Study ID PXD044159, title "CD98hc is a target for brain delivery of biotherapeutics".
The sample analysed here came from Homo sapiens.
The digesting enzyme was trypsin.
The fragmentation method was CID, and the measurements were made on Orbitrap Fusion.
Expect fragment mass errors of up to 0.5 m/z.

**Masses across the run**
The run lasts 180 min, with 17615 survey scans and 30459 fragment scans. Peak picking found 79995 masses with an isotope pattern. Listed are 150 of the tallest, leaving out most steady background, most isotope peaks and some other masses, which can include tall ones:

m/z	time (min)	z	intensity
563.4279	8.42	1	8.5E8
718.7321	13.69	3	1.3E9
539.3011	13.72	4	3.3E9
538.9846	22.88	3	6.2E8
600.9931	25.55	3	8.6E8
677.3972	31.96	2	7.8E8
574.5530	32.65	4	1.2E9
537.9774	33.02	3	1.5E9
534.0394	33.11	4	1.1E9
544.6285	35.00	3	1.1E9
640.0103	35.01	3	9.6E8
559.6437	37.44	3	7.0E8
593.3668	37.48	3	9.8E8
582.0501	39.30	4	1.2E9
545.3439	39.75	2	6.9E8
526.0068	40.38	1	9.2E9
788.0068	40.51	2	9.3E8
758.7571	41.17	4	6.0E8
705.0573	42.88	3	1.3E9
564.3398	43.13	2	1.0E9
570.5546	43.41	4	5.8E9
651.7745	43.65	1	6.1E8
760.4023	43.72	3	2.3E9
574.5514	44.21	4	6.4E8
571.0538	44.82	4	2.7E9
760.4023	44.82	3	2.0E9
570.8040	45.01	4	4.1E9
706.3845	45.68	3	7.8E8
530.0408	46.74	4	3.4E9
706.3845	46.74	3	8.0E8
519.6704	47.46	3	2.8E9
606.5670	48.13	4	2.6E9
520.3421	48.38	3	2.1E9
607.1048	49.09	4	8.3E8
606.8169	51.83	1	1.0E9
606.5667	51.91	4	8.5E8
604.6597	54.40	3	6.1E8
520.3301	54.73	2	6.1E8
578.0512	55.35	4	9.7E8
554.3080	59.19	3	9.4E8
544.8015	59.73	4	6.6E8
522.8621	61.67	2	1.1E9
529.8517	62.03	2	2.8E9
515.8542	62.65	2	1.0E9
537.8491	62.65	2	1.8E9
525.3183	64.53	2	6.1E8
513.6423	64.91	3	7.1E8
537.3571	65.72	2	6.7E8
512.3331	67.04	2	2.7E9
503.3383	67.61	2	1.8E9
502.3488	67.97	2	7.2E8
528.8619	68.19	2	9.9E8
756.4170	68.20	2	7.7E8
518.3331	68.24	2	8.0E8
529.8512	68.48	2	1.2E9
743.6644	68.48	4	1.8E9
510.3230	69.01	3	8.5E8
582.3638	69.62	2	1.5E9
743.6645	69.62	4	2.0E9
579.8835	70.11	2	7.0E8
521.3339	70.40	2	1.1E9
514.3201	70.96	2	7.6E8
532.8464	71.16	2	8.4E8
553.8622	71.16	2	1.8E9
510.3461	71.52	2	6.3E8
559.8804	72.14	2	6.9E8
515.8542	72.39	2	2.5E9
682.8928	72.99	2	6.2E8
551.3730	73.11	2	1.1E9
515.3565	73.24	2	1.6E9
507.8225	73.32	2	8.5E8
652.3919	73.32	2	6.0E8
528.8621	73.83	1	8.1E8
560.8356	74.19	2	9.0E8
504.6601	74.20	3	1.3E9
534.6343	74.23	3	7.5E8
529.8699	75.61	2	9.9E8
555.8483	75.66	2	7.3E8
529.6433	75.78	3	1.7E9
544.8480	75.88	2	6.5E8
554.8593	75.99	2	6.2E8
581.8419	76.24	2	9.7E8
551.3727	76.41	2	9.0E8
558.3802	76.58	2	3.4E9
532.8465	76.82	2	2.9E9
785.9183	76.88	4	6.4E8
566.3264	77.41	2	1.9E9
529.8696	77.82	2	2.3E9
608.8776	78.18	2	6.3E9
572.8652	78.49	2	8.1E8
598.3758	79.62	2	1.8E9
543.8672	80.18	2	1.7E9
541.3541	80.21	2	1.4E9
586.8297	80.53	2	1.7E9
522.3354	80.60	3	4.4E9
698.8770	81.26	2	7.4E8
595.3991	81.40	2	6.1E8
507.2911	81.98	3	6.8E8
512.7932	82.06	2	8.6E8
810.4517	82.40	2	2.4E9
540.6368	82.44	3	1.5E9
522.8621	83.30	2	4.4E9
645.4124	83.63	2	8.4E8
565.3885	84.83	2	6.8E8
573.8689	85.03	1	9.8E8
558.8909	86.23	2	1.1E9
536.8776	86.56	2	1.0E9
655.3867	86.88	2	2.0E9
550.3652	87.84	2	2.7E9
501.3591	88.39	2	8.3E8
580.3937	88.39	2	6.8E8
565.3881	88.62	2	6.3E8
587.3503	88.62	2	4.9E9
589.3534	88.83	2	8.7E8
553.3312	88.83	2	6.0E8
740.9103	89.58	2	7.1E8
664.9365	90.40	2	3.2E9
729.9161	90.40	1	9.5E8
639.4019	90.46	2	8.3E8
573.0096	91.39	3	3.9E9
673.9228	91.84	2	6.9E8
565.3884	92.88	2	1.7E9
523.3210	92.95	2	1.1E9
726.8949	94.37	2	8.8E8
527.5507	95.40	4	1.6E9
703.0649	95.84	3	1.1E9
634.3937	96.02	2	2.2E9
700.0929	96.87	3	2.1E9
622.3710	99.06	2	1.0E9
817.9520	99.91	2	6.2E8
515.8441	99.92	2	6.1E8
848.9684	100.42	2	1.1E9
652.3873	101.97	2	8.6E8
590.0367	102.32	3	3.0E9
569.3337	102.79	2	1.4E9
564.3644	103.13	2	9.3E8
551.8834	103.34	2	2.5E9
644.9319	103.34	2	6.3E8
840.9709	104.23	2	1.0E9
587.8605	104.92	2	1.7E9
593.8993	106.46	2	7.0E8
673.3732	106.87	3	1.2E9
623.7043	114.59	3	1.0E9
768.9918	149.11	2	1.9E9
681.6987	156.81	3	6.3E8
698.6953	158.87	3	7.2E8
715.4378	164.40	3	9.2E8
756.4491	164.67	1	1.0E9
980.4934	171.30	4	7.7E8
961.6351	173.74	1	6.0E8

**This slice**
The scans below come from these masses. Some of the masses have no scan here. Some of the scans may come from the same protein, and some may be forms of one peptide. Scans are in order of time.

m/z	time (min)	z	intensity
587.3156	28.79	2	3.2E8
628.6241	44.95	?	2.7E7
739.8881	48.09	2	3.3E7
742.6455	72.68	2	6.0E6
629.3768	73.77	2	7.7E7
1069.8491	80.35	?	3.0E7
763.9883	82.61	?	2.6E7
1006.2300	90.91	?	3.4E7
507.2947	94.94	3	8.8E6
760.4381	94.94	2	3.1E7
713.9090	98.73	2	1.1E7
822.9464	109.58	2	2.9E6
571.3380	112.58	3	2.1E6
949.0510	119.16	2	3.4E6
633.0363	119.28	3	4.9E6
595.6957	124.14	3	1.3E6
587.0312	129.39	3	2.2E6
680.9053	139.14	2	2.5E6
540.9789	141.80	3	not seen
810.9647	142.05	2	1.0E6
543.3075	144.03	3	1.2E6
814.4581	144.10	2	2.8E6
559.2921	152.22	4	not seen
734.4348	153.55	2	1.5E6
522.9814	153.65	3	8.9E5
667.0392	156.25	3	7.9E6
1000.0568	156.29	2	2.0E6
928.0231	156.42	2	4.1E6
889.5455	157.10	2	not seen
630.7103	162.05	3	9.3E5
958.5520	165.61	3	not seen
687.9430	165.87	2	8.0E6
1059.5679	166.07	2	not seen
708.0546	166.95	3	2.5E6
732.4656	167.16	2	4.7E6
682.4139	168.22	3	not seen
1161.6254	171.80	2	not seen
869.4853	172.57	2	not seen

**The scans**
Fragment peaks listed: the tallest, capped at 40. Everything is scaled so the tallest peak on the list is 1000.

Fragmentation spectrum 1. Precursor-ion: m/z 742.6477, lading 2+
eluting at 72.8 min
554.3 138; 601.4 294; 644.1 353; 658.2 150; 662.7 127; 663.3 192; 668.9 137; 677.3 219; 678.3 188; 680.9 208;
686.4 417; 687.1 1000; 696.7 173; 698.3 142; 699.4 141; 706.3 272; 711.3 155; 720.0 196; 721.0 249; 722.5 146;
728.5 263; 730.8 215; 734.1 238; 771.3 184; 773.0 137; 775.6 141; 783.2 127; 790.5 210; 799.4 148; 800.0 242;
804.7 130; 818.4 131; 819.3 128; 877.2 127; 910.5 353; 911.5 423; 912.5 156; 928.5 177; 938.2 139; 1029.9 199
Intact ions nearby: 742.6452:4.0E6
Fragment assignments: none
Best match: unknown

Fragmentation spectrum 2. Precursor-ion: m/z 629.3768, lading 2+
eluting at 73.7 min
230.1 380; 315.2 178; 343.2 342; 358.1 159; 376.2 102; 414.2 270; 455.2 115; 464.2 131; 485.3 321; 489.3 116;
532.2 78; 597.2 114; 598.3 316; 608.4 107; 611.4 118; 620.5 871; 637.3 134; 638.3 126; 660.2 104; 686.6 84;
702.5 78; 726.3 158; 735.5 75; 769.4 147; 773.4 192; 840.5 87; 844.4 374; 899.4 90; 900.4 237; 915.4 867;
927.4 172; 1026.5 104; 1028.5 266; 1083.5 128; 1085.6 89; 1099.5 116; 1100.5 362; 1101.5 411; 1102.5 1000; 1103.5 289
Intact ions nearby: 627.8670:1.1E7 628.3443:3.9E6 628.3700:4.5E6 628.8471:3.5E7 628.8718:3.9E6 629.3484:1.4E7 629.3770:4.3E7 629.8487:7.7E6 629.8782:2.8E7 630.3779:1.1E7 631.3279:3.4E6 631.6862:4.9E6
Fragment assignments: a1 (315.2); b1 (343.2); b2 (414.2); b3 (485.3); y5 (532.2); b4 (598.3); prec-H2O^2+ (620.5); y6 (660.2); b5 (726.3); y7 (773.4); b6 (840.5); y8 (844.4); y9 (915.4); b7 (927.4); b8 (1026.5); b9 (1083.5)
Best match: [+229.1629]-LAALQNSVGR
Match probability: 0.99

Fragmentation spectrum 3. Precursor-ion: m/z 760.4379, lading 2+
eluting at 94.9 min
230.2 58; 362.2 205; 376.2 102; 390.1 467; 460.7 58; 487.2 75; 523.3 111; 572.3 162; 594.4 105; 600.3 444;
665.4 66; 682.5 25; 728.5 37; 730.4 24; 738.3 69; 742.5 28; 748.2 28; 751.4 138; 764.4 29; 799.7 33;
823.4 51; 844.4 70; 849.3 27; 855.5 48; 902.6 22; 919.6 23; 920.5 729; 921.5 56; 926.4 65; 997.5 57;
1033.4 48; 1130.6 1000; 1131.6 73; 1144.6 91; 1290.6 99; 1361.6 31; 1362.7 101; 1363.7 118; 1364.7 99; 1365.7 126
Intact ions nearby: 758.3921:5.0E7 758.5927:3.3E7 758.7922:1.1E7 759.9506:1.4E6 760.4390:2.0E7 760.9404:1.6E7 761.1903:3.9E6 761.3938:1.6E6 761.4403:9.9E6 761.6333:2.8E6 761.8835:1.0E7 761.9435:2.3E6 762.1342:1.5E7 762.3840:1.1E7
Fragment assignments: a1 (362.2); y1 (376.2); b1 (390.1); y7^2+ (460.7); b2 (487.2); y2 (523.3); a3 (572.3); y3 (594.4); b3 (600.3); y4 (665.4); prec-H2O^2+ (751.4); y6 (823.4); b6 (855.5); y7-H2O (902.6); y7 (920.5); y7 isotope (921.5); b7 (926.4); b8 (997.5); y9 (1130.6); y9 isotope (1131.6); b9 (1144.6)
Best match: [+229.1629]-C[+57.0215]PLPGTAAFK[+229.1629]
Match probability: 0.99

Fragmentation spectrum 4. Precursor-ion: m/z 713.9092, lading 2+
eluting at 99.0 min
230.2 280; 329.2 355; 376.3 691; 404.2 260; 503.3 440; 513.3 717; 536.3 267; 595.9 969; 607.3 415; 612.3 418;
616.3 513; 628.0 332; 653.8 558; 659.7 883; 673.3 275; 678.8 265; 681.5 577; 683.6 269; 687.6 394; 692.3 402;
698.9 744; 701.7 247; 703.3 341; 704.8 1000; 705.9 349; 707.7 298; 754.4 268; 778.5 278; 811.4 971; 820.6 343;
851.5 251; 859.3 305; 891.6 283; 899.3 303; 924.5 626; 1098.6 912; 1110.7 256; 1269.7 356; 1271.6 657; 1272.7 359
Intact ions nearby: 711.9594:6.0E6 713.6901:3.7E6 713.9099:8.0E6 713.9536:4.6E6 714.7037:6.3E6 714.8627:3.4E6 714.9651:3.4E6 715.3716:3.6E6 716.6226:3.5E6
Fragment assignments: y1 (376.3); b2 (404.2); b3 (503.3); y2 (536.3); y3 (607.3); b4 (616.3); b5 (673.3); prec-H2O^2+ (704.8); y4 (754.4); y5 (811.4); b6 (820.6); b7 (891.6); y6 (924.5); y8 (1110.7)
Best match: [+229.1629]-SSVLGFAC[+57.0215]K[+229.1629]
Match probability: 0.99

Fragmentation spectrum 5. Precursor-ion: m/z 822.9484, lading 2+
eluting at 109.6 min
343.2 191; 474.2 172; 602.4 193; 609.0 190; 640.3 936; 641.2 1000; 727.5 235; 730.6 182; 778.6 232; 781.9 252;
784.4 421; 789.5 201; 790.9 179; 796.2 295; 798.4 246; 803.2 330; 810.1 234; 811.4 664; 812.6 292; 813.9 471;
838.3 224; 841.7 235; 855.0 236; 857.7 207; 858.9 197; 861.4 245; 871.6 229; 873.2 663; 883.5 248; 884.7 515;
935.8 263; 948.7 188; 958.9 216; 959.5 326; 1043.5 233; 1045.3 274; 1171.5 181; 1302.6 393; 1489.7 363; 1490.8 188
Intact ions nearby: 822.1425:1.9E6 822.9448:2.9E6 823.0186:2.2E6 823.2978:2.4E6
Fragment assignments: b1 (343.2); b2 (474.2); b3 (602.4); y5 (784.4); prec-H2O^2+ (813.9); b5 (861.4); y6 (883.5); y7 (1043.5); y8 (1171.5); y9 (1302.6)
Best match: [+229.1629]-LMQC[+57.0215]VSSFSK[+229.1629]
Match probability: 0.99

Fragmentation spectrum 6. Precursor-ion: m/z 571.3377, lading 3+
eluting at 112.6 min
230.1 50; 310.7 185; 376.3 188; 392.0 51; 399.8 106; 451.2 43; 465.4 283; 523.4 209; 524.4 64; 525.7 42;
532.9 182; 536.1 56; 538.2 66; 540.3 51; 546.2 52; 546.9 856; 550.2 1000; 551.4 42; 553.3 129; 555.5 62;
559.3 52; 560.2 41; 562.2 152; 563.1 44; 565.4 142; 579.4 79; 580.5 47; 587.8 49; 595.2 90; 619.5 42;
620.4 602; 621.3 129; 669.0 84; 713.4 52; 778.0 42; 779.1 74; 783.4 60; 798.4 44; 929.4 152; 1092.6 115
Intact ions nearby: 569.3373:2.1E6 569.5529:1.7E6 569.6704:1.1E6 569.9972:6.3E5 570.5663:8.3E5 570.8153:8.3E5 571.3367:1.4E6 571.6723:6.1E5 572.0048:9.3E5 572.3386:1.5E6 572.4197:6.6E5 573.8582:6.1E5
Fragment assignments: y3^2+ (310.7); y1 (376.3); b5^2+ (399.8); b6^2+ (465.4); y2 (523.4); y2 isotope (524.4); b7^2+ (546.9); prec-H2O^3+ (565.4); b8^2+ (595.2); y3 (620.4); y3 isotope (621.3); b9^2+ (669.0); y4 (783.4); b5 (798.4); b6 (929.4); b7 (1092.6)
Best match: [+229.1629]-RLEVAMYPFK[+229.1629]
Match probability: 0.99

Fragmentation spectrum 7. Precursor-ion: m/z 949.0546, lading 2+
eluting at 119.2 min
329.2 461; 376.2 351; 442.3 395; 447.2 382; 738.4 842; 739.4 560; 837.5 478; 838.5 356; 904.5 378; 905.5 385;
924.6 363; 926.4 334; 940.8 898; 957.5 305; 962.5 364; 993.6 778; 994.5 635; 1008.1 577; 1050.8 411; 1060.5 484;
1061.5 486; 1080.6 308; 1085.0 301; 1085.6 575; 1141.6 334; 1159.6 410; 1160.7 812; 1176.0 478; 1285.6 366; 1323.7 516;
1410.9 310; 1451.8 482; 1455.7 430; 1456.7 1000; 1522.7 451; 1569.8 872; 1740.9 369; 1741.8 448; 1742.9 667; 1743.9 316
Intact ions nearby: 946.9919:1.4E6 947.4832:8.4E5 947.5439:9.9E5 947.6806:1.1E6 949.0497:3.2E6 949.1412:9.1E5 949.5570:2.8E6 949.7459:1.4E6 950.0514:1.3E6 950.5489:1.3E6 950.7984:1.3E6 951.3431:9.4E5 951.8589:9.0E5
Fragment assignments: b1 (329.2); y1 (376.2); b2 (442.3); y2 (447.2); y4 (738.4); y5 (837.5); b7 (904.5); y7 (993.6); b9 (1060.5); b10-H2O (1141.6); b10 (1159.6); y12 (1455.7)
Best match: [+229.1629]-VIGNGSFGVVYQAK[+229.1629]
Match probability: 0.99

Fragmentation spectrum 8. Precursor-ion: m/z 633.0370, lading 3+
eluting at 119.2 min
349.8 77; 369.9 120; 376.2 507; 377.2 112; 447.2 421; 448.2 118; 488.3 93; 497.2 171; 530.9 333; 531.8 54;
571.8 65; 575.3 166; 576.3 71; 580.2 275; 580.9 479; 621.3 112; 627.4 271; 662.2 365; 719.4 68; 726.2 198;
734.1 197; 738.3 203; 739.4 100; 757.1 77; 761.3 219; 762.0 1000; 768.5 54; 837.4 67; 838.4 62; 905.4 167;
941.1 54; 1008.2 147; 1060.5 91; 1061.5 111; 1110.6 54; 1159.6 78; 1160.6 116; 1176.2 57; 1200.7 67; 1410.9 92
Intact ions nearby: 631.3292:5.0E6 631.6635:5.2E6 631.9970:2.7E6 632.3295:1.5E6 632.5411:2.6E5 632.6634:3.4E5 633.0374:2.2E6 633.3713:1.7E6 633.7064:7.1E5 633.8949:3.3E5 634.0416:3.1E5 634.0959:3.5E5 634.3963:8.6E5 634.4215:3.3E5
Same neutral mass as scan 7, at another charge and at about the same time. Shared peaks include scan 7's b9, b10, y1, y2, y4 and y5.
Fragment assignments: y4^2+ (369.9); y1 (376.2); y1 isotope (377.2); y2 (447.2); y2 isotope (448.2); y7^2+ (497.2); b9^2+ (530.9); y3 (575.3); y3 isotope (576.3); b10^2+ (580.2); prec-H2O^3+ (627.4); b11^2+ (662.2); y12-H2O^2+ (719.4); b12^2+ (726.2); y4 (738.3); b13^2+ (761.3); y5 (837.4); b9 (1060.5); b10 (1159.6)
Best match: [+229.1629]-VIGNGSFGVVYQAK[+229.1629]
Match probability: 0.99

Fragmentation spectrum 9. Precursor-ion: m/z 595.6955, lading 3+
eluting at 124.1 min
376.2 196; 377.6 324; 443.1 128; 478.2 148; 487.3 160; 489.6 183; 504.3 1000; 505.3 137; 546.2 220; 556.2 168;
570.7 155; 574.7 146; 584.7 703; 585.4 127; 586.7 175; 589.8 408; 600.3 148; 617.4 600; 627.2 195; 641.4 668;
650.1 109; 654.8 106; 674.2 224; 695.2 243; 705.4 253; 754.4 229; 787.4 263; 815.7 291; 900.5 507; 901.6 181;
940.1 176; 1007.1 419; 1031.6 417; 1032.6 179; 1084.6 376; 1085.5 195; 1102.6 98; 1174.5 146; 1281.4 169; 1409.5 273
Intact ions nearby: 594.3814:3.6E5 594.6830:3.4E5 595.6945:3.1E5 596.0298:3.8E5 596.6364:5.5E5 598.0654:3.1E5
Fragment assignments: y1 (376.2); y4^2+ (377.6); y5^2+ (443.1); y2-NH3 (487.3); y2 (504.3); y2 isotope (505.3); y7^2+ (556.2); b8^2+ (584.7); prec-H2O^3+ (589.8); y3-NH3 (600.3); y3 (617.4); b9^2+ (641.4); b4 (674.2); b10^2+ (705.4); y4 (754.4); b5 (787.4); b6 (900.5); b6 isotope (901.6); b7 (1031.6); b7 isotope (1032.6)
Best match: [+229.1629]-LTTELIMHIQK[+229.1629]
Match probability: 0.99

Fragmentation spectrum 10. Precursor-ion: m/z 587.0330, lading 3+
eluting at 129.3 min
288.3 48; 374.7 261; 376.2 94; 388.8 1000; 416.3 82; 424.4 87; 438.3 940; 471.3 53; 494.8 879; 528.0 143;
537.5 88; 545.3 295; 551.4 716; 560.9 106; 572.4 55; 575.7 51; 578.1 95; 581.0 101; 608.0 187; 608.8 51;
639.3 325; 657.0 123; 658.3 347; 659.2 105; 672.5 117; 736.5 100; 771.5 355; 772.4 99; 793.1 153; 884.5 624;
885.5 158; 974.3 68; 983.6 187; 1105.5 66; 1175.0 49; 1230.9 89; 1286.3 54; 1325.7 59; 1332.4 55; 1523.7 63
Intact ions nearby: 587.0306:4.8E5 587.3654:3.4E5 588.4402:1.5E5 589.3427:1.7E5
Fragment assignments: y2 (288.3); b6^2+ (388.8); y3 (416.3); y11-H2O^3+ (424.4); b7^2+ (438.3); b3 (471.3); b8^2+ (494.8); y4 (545.3); b9^2+ (551.4); y9^2+ (560.9); prec-H2O^3+ (581.0); b10^2+ (608.0); b5 (639.3); y5 (658.3); y5 isotope (659.2); b11^2+ (672.5); b12^2+ (736.5); y6 (771.5); y6 isotope (772.4); b13^2+ (793.1); y7 (884.5); y7 isotope (885.5); y8 (983.6); b11-H2O (1325.7)
Best match: [+229.1629]-ALGPAHVLLLEQLR
Match probability: 0.99

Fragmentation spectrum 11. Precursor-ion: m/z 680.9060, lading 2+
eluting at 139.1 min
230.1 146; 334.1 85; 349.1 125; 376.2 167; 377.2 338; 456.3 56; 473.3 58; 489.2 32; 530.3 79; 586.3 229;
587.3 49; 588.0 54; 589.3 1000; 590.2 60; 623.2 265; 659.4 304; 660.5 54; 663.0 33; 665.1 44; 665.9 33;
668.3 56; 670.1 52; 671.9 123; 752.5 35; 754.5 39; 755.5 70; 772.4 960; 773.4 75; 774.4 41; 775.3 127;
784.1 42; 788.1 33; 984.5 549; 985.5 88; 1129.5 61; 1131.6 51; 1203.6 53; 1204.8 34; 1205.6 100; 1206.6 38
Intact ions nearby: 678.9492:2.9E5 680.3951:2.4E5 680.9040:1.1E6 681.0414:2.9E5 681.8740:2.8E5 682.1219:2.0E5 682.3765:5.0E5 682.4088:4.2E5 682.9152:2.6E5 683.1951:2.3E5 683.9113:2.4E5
Fragment assignments: a1 (349.1); y1 (376.2); b1 (377.2); b2-H2O (456.3); y2 (489.2); y3 (586.3); y3 isotope (587.3); b3 (589.3); b3 isotope (590.2); prec-H2O^2+ (671.9); y4-H2O (754.5); y4-NH3 (755.5); y4 (772.4); y4 isotope (773.4); b4 (775.3); y6 (984.5); b6 (985.5)
Best match: [+229.1629]-FPDWPIK[+229.1629]
Match probability: 0.98

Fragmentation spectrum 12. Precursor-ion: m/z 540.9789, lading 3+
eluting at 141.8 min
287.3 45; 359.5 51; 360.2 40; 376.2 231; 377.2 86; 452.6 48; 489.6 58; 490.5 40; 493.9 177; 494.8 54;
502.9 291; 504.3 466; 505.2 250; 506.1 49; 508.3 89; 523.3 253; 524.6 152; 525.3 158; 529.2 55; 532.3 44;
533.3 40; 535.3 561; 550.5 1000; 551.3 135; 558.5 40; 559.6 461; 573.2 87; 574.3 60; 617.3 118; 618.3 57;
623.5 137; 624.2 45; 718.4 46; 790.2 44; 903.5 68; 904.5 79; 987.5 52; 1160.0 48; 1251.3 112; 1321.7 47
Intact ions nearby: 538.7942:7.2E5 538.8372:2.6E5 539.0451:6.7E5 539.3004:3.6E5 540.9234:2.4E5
Fragment assignments: y1 (376.2); b7-H2O^2+ (493.9); b7^2+ (502.9); y2 (504.3); prec-H2O^3+ (535.3); b8-H2O^2+ (550.5); b8^2+ (559.6); y3 (617.3); y3 isotope (618.3); b9^2+ (623.5); y4 (718.4); b5 (790.2); b6 (903.5)
Best match: [+229.1629]-DAMGWLTLQK[+229.1629]
Match probability: 0.99

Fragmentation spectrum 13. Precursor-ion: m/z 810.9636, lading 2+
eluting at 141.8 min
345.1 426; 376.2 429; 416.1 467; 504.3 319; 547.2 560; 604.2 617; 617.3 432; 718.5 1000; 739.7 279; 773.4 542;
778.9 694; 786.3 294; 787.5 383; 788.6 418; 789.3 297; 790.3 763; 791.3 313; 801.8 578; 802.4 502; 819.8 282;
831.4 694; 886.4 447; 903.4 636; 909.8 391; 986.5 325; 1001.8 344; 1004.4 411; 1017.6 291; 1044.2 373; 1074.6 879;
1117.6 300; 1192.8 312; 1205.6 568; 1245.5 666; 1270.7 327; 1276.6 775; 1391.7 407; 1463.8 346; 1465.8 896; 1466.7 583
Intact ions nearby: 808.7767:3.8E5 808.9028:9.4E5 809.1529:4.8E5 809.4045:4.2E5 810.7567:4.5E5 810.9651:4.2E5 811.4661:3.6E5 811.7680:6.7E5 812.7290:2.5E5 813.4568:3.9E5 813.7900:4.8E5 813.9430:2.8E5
The same neutral mass as scan 12, at another charge and at about the same time. Shared peaks include scan 12's b5, b6, y1, y2, y3 and y4.
Fragment assignments: b1 (345.1); y1 (376.2); b2 (416.1); y2 (504.3); b3 (547.2); b4 (604.2); y3 (617.3); y4 (718.5); b5 (790.3); b5 isotope (791.3); prec-H2O^2+ (801.8); y5 (831.4); b6 (903.4); b7 (1004.4); y6 (1017.6); y7 (1074.6); b8 (1117.6); y8 (1205.6); b9 (1245.5); y9 (1276.6)
Best match: [+229.1629]-DAMGWLTLQK[+229.1629]
Match probability: 0.99

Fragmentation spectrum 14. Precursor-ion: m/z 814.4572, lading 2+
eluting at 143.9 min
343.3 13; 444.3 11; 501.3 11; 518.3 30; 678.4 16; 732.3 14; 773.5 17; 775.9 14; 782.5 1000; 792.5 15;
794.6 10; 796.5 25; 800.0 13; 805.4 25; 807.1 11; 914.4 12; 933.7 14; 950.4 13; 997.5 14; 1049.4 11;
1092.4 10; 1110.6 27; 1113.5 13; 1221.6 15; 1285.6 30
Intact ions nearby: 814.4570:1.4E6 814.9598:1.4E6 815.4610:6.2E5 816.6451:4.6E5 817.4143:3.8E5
Fragment assignments: b1 (343.3); b2 (444.3); y4 (518.3); b4 (678.4); prec-H2O^2+ (805.4); b7 (997.5); b8 (1110.6); y11 (1285.6)
Best match: [+229.1629]-LTAYAM[+15.9949]TIPFVR
Match probability: 0.90

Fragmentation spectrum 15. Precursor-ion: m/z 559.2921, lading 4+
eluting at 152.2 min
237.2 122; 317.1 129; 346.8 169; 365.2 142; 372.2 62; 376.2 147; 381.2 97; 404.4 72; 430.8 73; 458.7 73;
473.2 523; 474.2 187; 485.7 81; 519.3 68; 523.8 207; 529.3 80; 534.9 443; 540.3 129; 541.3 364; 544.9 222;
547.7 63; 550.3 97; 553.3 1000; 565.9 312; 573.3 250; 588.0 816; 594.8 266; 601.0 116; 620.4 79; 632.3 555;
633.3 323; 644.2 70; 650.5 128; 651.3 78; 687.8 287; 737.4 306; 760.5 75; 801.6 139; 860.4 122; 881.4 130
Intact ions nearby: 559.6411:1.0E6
Fragment assignments: y2^2+ (237.2); y3^2+ or b4^2+ (317.1); b5^2+ (365.2); y1 (376.2); y4^2+ (381.2); y2 (473.2); y2 isotope (474.2); b3 (519.3); b7^2+ (523.8); b8^2+ (573.3); y8^2+ (594.8); b4 (632.3); y3 (633.3); y9^2+ or b10^2+ (687.8); b11^2+ (737.4); b12^2+ or y11^2+ (801.6); y5 or b6 (860.4); b13^2+ (881.4)
Best match: [+229.1629]-AMSIPMWVDNVQC[+57.0215]PK[+229.1629]
Match probability: 0.99

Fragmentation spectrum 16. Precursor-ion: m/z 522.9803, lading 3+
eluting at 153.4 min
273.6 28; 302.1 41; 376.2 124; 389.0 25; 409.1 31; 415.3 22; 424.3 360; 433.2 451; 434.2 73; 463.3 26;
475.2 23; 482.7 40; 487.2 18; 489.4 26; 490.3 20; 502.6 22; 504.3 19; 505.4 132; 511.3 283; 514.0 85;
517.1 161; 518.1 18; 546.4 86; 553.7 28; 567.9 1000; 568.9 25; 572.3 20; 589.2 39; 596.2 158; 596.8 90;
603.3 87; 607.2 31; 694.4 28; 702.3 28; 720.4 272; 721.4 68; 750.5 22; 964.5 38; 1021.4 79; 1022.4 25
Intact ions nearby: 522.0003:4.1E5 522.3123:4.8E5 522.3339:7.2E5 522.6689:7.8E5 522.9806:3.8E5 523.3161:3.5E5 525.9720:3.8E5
Fragment assignments: y3^2+ (273.6); y4^2+ (302.1); y1 (376.2); b5^2+ (409.1); y6^2+ (424.3); y2 (433.2); y2 isotope (434.2); b6^2+ (482.7); b7^2+ (511.3); prec-H2O^3+ (517.1); y3 (546.4); b8^2+ (567.9); b3-H2O (589.2); y4 (603.3); b3 (607.2); b4-H2O (702.3); b4 (720.4); b4 isotope (721.4); y5 (750.5); b6 (964.5); b7 (1021.4); b7 isotope (1022.4)
Best match: [+229.1629]-ETFIPFGIGK[+229.1629]
Match probability: 0.99

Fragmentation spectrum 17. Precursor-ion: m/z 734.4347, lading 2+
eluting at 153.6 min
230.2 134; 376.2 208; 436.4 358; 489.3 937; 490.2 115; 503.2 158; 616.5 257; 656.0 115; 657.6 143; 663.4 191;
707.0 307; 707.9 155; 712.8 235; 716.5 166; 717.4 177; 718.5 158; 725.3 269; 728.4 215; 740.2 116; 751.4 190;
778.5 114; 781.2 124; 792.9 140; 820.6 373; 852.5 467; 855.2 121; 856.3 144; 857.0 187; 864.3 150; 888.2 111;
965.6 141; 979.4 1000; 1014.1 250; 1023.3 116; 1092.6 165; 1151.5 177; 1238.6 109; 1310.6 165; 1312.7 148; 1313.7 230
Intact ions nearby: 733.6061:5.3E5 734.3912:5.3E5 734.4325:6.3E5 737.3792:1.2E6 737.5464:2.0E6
Fragment assignments: y1 or y4^2+ (376.2); y2 (489.3); y2 isotope (490.2); b2 (503.2); b3 (616.5); b4 (717.4); prec-H2O^2+ (725.3); y4 (751.4); y5 (852.5); b5 (864.3); y6 (965.6); b6 (979.4); b7 (1092.6); y7 (1151.5)
Best match: [+229.1629]-SWITFDLK[+229.1629]
Match probability: 0.99

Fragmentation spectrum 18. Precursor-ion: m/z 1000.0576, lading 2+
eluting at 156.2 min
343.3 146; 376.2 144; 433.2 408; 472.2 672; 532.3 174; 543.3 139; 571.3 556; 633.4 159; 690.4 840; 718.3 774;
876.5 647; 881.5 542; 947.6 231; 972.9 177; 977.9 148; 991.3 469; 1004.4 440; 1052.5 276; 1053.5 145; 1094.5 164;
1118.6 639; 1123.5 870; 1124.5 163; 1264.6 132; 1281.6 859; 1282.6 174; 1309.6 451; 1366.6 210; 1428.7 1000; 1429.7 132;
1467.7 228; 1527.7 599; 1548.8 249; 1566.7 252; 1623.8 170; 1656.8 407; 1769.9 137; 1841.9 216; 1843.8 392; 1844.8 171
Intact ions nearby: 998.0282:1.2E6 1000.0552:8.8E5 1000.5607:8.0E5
Fragment assignments: b1 (343.3); y1 (376.2); y2 (433.2); b2 (472.2); y3 (532.3); a3 (543.3); b3 (571.3); y4 (633.4); y5 (690.4); b4 (718.3); y6 (876.5); b5 (881.5); y7 (947.6); prec-H2O^2+ (991.3); y8 (1004.4); b7 (1052.5); b7 isotope (1053.5); y9 (1118.6); b8 (1123.5); b8 isotope (1124.5); y10-NH3 (1264.6); y10 (1281.6); y10 isotope (1282.6); b9 (1309.6); b10 (1366.6); y11 (1428.7); y11 isotope (1429.7); b11 (1467.7); y12 (1527.7); b12-H2O (1548.8); b12 (1566.7); b13 (1623.8); y13 (1656.8)
Best match: [+229.1629]-LEVFYNGAWGTVGK[+229.1629]
Match probability: 0.99

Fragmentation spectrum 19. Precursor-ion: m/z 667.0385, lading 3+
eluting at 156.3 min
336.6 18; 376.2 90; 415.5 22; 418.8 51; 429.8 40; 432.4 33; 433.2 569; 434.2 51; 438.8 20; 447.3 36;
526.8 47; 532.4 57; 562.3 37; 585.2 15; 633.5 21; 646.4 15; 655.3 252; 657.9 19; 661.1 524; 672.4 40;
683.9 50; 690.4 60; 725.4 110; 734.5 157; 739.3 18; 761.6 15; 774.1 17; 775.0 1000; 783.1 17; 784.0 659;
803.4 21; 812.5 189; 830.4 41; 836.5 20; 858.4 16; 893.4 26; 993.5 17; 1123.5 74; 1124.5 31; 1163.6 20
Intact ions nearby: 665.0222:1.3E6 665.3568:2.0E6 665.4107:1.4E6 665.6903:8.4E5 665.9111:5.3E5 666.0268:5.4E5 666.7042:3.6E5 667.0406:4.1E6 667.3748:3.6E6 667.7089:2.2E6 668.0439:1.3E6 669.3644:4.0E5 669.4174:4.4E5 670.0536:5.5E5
Same neutral mass as scan 18, in a different charge state and at about the same time. Shared peaks include that scan's b8, y1, y2, y3, y4 and y5.
Fragment assignments: y1 (376.2); y2 (433.2); y2 isotope (434.2); y6^2+ (438.8); b7^2+ (526.8); y3 (532.4); b8^2+ (562.3); y4 (633.5); b9^2+ (655.3); prec-H2O^3+ (661.1); y5-H2O (672.4); b10^2+ (683.9); y5 (690.4); b11-H2O^2+ (725.4); b11^2+ (734.5); b12-H2O^2+ (775.0); b12^2+ (784.0); b13-H2O^2+ (803.4); b13^2+ (812.5); b8 (1123.5); b8 isotope (1124.5)
Best match: [+229.1629]-LEVFYNGAWGTVGK[+229.1629]
Match probability: 0.90

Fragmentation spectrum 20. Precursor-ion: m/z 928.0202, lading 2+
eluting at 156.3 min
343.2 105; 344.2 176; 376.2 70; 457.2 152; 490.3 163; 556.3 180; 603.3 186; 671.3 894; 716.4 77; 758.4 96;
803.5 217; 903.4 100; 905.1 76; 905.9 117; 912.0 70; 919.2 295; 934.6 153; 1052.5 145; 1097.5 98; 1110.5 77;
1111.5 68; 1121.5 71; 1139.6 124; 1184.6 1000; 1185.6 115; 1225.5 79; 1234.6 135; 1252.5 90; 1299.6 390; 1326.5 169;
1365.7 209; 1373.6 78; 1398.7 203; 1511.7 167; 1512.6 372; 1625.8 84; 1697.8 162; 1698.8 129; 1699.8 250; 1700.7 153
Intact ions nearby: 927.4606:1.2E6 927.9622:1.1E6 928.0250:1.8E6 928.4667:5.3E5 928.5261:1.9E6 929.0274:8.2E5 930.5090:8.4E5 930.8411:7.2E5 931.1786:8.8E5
Fragment assignments: b1 (344.2); y1 (376.2); b2 (457.2); y2 (490.3); b3 (556.3); y3 (603.3); b4 (671.3); y4 (716.4); b5 (758.4); y5 (803.5); b6-H2O (903.4); prec-H2O^2+ (919.2); y6 (934.6); b7 (1052.5); y7 (1097.5); b8-H2O (1121.5); b8 (1139.6); y8 (1184.6); y8 isotope (1185.6); b9-H2O (1234.6); b9 (1252.5); y9 (1299.6); b10 (1365.7); y10 (1398.7); y11 (1511.7)
Best match: [+229.1629]-NLVDSYMSIINK[+229.1629]
Match probability: 0.99

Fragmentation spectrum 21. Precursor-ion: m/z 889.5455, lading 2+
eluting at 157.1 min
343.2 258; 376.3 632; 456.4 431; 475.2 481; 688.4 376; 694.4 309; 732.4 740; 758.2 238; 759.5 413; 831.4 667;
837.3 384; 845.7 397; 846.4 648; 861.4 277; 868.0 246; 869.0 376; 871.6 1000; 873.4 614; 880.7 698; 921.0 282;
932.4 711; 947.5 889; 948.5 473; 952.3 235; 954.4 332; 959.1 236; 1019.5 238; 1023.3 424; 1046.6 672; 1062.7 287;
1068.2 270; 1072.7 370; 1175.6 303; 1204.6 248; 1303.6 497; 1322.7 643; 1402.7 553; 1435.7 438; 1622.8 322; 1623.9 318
Fragment assignments: b1 (343.2); y1 (376.3); b2 (456.4); y2 (475.2); y4 (688.4); b4 (732.4); y5 (759.5); b5 (831.4); y6 (846.4); prec-H2O^2+ (880.7); b6 (932.4); y7 (947.5); y7 isotope (948.5); b7 (1019.5); y8 (1046.6); y9 (1175.6); b9 (1204.6); b10 (1303.6); y10 (1322.7); b11 (1402.7); y11 (1435.7)
Best match: [+229.1629]-LLFEVTSANVVK[+229.1629]
Match probability: 0.99

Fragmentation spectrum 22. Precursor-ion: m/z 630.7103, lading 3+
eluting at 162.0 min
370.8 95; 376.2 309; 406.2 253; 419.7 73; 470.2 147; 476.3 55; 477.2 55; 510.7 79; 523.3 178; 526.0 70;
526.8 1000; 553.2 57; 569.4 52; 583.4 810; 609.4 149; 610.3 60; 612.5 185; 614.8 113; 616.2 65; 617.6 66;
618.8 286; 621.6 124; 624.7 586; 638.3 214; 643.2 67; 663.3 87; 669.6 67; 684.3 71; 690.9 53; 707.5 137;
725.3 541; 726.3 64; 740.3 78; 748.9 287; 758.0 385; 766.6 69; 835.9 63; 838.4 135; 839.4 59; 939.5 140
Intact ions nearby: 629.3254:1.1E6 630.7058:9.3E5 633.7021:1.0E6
Fragment assignments: b5^2+ (370.8); y1 (376.2); b6^2+ (406.2); y5^2+ (419.7); b7^2+ (470.2); y6^2+ (476.3); y2 (523.3); b8^2+ (526.8); b9^2+ (583.4); prec-H2O^3+ (624.7); y3 (638.3); b11^2+ (684.3); y4 (725.3); y4 isotope (726.3); b5 (740.3); b12-H2O^2+ (748.9); b12^2+ (758.0); y5 (838.4); y5 isotope (839.4); b7 (939.5)
Best match: [+229.1629]-VQVLAAQLLSDM[+15.9949]K[+229.1629]
Match probability: 0.99

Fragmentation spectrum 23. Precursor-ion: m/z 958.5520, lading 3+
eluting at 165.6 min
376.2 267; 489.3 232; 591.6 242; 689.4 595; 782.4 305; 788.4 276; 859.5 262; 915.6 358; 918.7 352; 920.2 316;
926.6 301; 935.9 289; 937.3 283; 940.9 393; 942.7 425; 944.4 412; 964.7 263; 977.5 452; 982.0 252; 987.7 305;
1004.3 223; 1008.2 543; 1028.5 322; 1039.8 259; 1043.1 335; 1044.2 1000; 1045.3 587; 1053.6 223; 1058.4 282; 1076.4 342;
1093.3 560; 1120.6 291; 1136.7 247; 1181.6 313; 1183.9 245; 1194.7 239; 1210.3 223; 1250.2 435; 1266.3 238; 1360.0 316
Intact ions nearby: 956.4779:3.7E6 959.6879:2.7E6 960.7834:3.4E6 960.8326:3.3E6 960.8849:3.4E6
Fragment assignments: y1 (376.2); y2 (489.3); y9^2+ (591.6); y4 (689.4); b12^2+ (782.4); y5 (788.4); y6 (859.5); b14^2+ (915.6); b15^2+ (944.4); y7 (987.7); b16^2+ (1008.2); b8-H2O (1058.4); b8 (1076.4); b18^2+ (1093.3); b19^2+ or y19-H2O^2+ (1136.7); y9 (1181.6); b20-H2O^2+ (1183.9); b21^2+ (1250.2); y21^2+ (1266.3)
Best match: [+229.1629]-IIQANGYSFINIEHGQAVSLLK[+229.1629]
Match probability: 0.99

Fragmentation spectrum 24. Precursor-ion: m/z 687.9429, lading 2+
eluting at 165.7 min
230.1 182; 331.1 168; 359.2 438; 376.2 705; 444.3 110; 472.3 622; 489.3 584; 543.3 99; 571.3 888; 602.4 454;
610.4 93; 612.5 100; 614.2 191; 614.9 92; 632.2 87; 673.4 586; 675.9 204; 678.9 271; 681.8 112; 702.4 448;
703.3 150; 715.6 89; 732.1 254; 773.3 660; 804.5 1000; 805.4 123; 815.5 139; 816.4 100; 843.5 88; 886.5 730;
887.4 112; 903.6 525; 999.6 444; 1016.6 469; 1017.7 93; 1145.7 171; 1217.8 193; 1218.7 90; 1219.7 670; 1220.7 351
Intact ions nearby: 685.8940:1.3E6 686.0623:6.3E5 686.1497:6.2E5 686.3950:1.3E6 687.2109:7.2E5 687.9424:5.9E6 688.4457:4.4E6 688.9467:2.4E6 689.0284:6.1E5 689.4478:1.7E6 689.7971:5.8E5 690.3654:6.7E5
Fragment assignments: a1 (331.1); b1 (359.2); y1 (376.2); a2 (444.3); b2 (472.3); y2 (489.3); a3 (543.3); b3 (571.3); y3 (602.4); y4 (673.4); prec-H2O^2+ (678.9); b4 (702.4); b4 isotope (703.3); b5 (773.3); y5 (804.5); y5 isotope (805.4); b6 (886.5); b6 isotope (887.4); y6 (903.6); b7 (999.6); y7 (1016.6); y7 isotope (1017.7)
Best match: [+229.1629]-ELVMALLK[+229.1629]
Match probability: 0.99

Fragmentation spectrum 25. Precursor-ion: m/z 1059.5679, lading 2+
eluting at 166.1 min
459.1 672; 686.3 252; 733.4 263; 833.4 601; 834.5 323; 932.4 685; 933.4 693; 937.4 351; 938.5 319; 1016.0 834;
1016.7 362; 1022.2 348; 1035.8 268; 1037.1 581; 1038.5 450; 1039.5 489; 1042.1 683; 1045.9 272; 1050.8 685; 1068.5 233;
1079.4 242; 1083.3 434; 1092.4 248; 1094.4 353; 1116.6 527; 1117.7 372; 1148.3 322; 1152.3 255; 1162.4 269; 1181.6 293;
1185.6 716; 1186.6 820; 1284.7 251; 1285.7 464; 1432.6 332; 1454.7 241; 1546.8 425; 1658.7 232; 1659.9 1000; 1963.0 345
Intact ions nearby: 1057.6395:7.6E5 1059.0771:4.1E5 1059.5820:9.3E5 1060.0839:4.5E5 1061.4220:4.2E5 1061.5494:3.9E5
Fragment assignments: b3 (459.1); b5 (686.3); b6 (833.4); b6 isotope (834.5); b7 (932.4); y7 (938.5); y8 (1039.5); prec-H2O^2+ (1050.8); b8 (1079.4); y9 (1186.6); y10 (1285.7); y11 (1432.6); b12-NH3 (1454.7); y12 (1546.8); y13 (1659.9)
Best match: [+229.1629]-GGDINFVFTGFSVN[+0.9840]GK[+229.1629]
Match probability: 0.35

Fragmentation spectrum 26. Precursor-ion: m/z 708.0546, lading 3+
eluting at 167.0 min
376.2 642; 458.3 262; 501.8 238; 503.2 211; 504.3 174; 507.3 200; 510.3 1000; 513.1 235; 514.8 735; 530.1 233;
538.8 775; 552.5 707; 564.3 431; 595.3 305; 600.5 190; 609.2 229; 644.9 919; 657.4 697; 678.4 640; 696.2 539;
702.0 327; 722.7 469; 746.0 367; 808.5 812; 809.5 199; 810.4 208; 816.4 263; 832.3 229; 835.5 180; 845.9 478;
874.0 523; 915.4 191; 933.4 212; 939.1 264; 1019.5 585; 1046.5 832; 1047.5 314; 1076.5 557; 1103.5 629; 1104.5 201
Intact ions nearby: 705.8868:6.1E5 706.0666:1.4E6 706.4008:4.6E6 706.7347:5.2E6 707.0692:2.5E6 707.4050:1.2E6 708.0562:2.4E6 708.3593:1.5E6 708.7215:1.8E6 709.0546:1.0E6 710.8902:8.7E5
Fragment assignments: y1 (376.2); b3 (503.2); y2 (507.3); y7^2+ (510.3); b8-H2O^2+ (514.8); y8^2+ (538.8); b9^2+ (552.5); y3 (564.3); y9^2+ (595.3); b11^2+ (657.4); y4 (678.4); prec-H2O^3+ (702.0); b12^2+ (722.7); b14^2+ (808.5); y13^2+ (810.4); b6 (832.3); y14^2+ (845.9); b15^2+ (874.0); b7-H2O (915.4); b7 (933.4); y7 (1019.5); b8 (1046.5); b8 isotope (1047.5); y8 (1076.5); b9 (1103.5); b9 isotope (1104.5)
Best match: [+229.1629]-AMASLETIGPLMNGMK[+229.1629]
Match probability: 0.99

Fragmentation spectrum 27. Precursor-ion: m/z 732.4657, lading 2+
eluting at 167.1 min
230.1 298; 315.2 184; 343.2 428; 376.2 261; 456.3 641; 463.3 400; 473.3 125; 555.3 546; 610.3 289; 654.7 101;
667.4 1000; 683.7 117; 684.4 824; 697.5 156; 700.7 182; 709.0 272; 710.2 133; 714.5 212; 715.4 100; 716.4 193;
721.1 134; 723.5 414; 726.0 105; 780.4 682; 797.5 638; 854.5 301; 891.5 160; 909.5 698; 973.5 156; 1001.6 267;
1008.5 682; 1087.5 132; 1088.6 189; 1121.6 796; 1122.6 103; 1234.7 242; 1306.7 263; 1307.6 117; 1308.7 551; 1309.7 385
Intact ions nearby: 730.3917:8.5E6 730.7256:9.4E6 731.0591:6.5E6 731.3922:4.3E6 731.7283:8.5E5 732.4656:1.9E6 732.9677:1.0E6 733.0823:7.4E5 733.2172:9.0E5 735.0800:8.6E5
Fragment assignments: a1 (315.2); b1 (343.2); y1 (376.2); b2 (456.3); y2 (463.3); b3 (555.3); y3 (610.3); y4 (667.4); b4 (684.4); prec-H2O^2+ (723.5); y5 (780.4); b5 (797.5); b6 (854.5); y6-H2O (891.5); y6 (909.5); b7 (1001.6); y7 (1008.5); b8 (1088.6); y8 (1121.6); y8 isotope (1122.6)
Best match: [+229.1629]-LLVELGFSK[+229.1629]
Match probability: 0.99

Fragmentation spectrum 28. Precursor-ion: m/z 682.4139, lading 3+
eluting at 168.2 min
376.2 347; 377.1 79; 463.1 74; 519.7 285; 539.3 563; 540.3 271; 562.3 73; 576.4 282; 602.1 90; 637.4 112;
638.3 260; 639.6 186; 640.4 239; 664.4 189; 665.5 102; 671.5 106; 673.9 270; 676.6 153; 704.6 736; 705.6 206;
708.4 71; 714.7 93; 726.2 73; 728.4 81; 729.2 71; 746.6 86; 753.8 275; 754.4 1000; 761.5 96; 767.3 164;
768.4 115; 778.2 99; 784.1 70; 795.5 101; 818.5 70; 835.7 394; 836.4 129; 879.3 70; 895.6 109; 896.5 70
Fragment assignments: y1 (376.2); y1 isotope (377.1); y2 (539.3); y2 isotope (540.3); y3 (638.3); prec-H2O^3+ (676.6); b10^2+ (704.6); b11^2+ (754.4); y4 (767.3); b12^2+ (835.7); y5 (895.6); y5 isotope (896.5)
Best match: [+229.1629]-LHLPYALLQEVYK[+229.1629]
Match probability: 0.99

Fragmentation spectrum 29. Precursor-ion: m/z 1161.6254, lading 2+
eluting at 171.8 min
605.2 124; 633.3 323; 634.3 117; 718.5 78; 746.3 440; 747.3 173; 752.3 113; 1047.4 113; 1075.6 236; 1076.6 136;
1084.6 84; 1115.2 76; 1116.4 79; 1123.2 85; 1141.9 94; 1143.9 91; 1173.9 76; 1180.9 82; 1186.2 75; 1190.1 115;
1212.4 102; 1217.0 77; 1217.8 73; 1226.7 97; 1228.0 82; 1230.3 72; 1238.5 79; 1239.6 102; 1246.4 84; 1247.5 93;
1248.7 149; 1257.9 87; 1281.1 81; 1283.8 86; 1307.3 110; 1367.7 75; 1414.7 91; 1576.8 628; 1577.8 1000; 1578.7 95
Fragment assignments: a3 (605.2); b3 (633.3); b3 isotope (634.3); a4 (718.5); b4 (746.3); b4 isotope (747.3); y4 (752.3); y7 (1075.6); y7 isotope (1076.6); b7 (1084.6); y8 (1238.5); b8 (1247.5); y11 (1576.8)
Best match: [+229.1629]-C[+57.0215]GWIPIQYPIISEC[+57.0215]K[+229.1629]
Match probability: 0.90

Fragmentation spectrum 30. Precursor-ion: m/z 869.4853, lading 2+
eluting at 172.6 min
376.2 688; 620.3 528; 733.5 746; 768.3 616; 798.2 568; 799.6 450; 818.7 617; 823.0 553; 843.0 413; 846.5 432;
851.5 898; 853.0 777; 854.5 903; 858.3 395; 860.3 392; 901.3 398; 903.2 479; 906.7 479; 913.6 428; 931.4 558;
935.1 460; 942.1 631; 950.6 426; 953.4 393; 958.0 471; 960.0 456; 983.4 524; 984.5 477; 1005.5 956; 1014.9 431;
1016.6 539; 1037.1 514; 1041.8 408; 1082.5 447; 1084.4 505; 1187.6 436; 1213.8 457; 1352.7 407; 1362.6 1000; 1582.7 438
Fragment assignments: y1 (376.2); b4 (620.3); b5 (733.5); y5 (858.3); prec-H2O^2+ (860.3); y6 (1005.5); y9 (1352.7); b10 (1362.6)
Best match: [+229.1629]-GVYAIFGFYDK[+229.1629]
Match probability: 0.99

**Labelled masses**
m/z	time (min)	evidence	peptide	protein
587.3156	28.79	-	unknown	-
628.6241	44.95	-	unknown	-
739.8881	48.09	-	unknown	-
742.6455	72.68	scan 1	unknown	-
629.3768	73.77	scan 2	[+229.1629]-LAALQNSVGR	FBLN7
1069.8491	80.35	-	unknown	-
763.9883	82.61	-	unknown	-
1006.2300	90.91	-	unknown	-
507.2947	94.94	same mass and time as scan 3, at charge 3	[+229.1629]-C[+57.0215]PLPGTAAFK[+229.1629]	LTBP1
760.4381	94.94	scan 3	[+229.1629]-C[+57.0215]PLPGTAAFK[+229.1629]	LTBP1
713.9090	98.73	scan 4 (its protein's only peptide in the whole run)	[+229.1629]-SSVLGFAC[+57.0215]K[+229.1629]	ENPEP (rests on one peptide)
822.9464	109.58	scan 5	[+229.1629]-LMQC[+57.0215]VSSFSK[+229.1629]	EXOC2
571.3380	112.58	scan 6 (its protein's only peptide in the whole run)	[+229.1629]-RLEVAMYPFK[+229.1629]	SELENON (rests on one peptide)
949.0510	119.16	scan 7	[+229.1629]-VIGNGSFGVVYQAK[+229.1629]	GSK3B
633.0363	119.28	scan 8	[+229.1629]-VIGNGSFGVVYQAK[+229.1629]	GSK3B
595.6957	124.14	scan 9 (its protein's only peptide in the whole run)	[+229.1629]-LTTELIMHIQK[+229.1629]	MX2 (rests on one peptide)
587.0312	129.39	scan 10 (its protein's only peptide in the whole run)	[+229.1629]-ALGPAHVLLLEQLR	USHBP1 (rests on one peptide)
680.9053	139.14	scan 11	[+229.1629]-FPDWPIK[+229.1629]	DNAJC13
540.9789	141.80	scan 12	[+229.1629]-DAMGWLTLQK[+229.1629]	SYNE2
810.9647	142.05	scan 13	[+229.1629]-DAMGWLTLQK[+229.1629]	SYNE2
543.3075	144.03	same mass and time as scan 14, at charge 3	[+229.1629]-LTAYAM[+15.9949]TIPFVR	HADHA
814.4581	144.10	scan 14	[+229.1629]-LTAYAM[+15.9949]TIPFVR	HADHA
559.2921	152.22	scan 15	[+229.1629]-AMSIPMWVDNVQC[+57.0215]PK[+229.1629]	CD163
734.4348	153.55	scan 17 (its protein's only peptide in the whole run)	[+229.1629]-SWITFDLK[+229.1629]	CD4 (rests on one peptide)
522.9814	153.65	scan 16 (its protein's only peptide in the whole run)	[+229.1629]-ETFIPFGIGK[+229.1629]	CYP2U1 (rests on one peptide)
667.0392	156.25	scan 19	[+229.1629]-LEVFYNGAWGTVGK[+229.1629]	CD163
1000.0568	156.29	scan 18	[+229.1629]-LEVFYNGAWGTVGK[+229.1629]	CD163
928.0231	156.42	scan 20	[+229.1629]-NLVDSYMSIINK[+229.1629]	DNM3
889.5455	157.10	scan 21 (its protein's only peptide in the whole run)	[+229.1629]-LLFEVTSANVVK[+229.1629]	SNX21 (rests on one peptide)
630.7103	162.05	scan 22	[+229.1629]-VQVLAAQLLSDM[+15.9949]K[+229.1629]	MEAK7
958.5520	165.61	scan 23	[+229.1629]-IIQANGYSFINIEHGQAVSLLK[+229.1629]	ERBIN
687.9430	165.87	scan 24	[+229.1629]-ELVMALLK[+229.1629]	SH3BP4
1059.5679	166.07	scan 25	[+229.1629]-GGDINFVFTGFSVN[+0.9840]GK[+229.1629] (only a guess)	NOMO1 (or a close relative), if the peptide is right
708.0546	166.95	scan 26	[+229.1629]-AMASLETIGPLMNGMK[+229.1629]	DNAJC13
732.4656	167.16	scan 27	[+229.1629]-LLVELGFSK[+229.1629]	RRM2B
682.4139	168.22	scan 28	[+229.1629]-LHLPYALLQEVYK[+229.1629]	SYNE2
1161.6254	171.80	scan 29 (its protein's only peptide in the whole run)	[+229.1629]-C[+57.0215]GWIPIQYPIISEC[+57.0215]K[+229.1629]	NOG (rests on one peptide)
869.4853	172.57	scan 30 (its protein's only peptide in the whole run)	[+229.1629]-GVYAIFGFYDK[+229.1629]	GRIA2 (rests on one peptide)

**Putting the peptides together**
- Scans 11 and 26: 2 peptides of DnaJ homolog subfamily C member 13 (DNAJC13, O75165). These scans cover residues 1267-1273 and 2085-2100 of its 2243 residues.
- Scans 12, 13 and 28: 2 peptides of Nesprin-2 (SYNE2, Q8WXH0). These scans cover residues 301-310 and 4699-4711 of its 6885 residues.
- Scans 15, 18 and 19: 2 peptides of Scavenger receptor cysteine-rich type 1 protein M130 (CD163, Q86VB7). These scans cover residues 839-852 and 883-897 of its 1156 residues.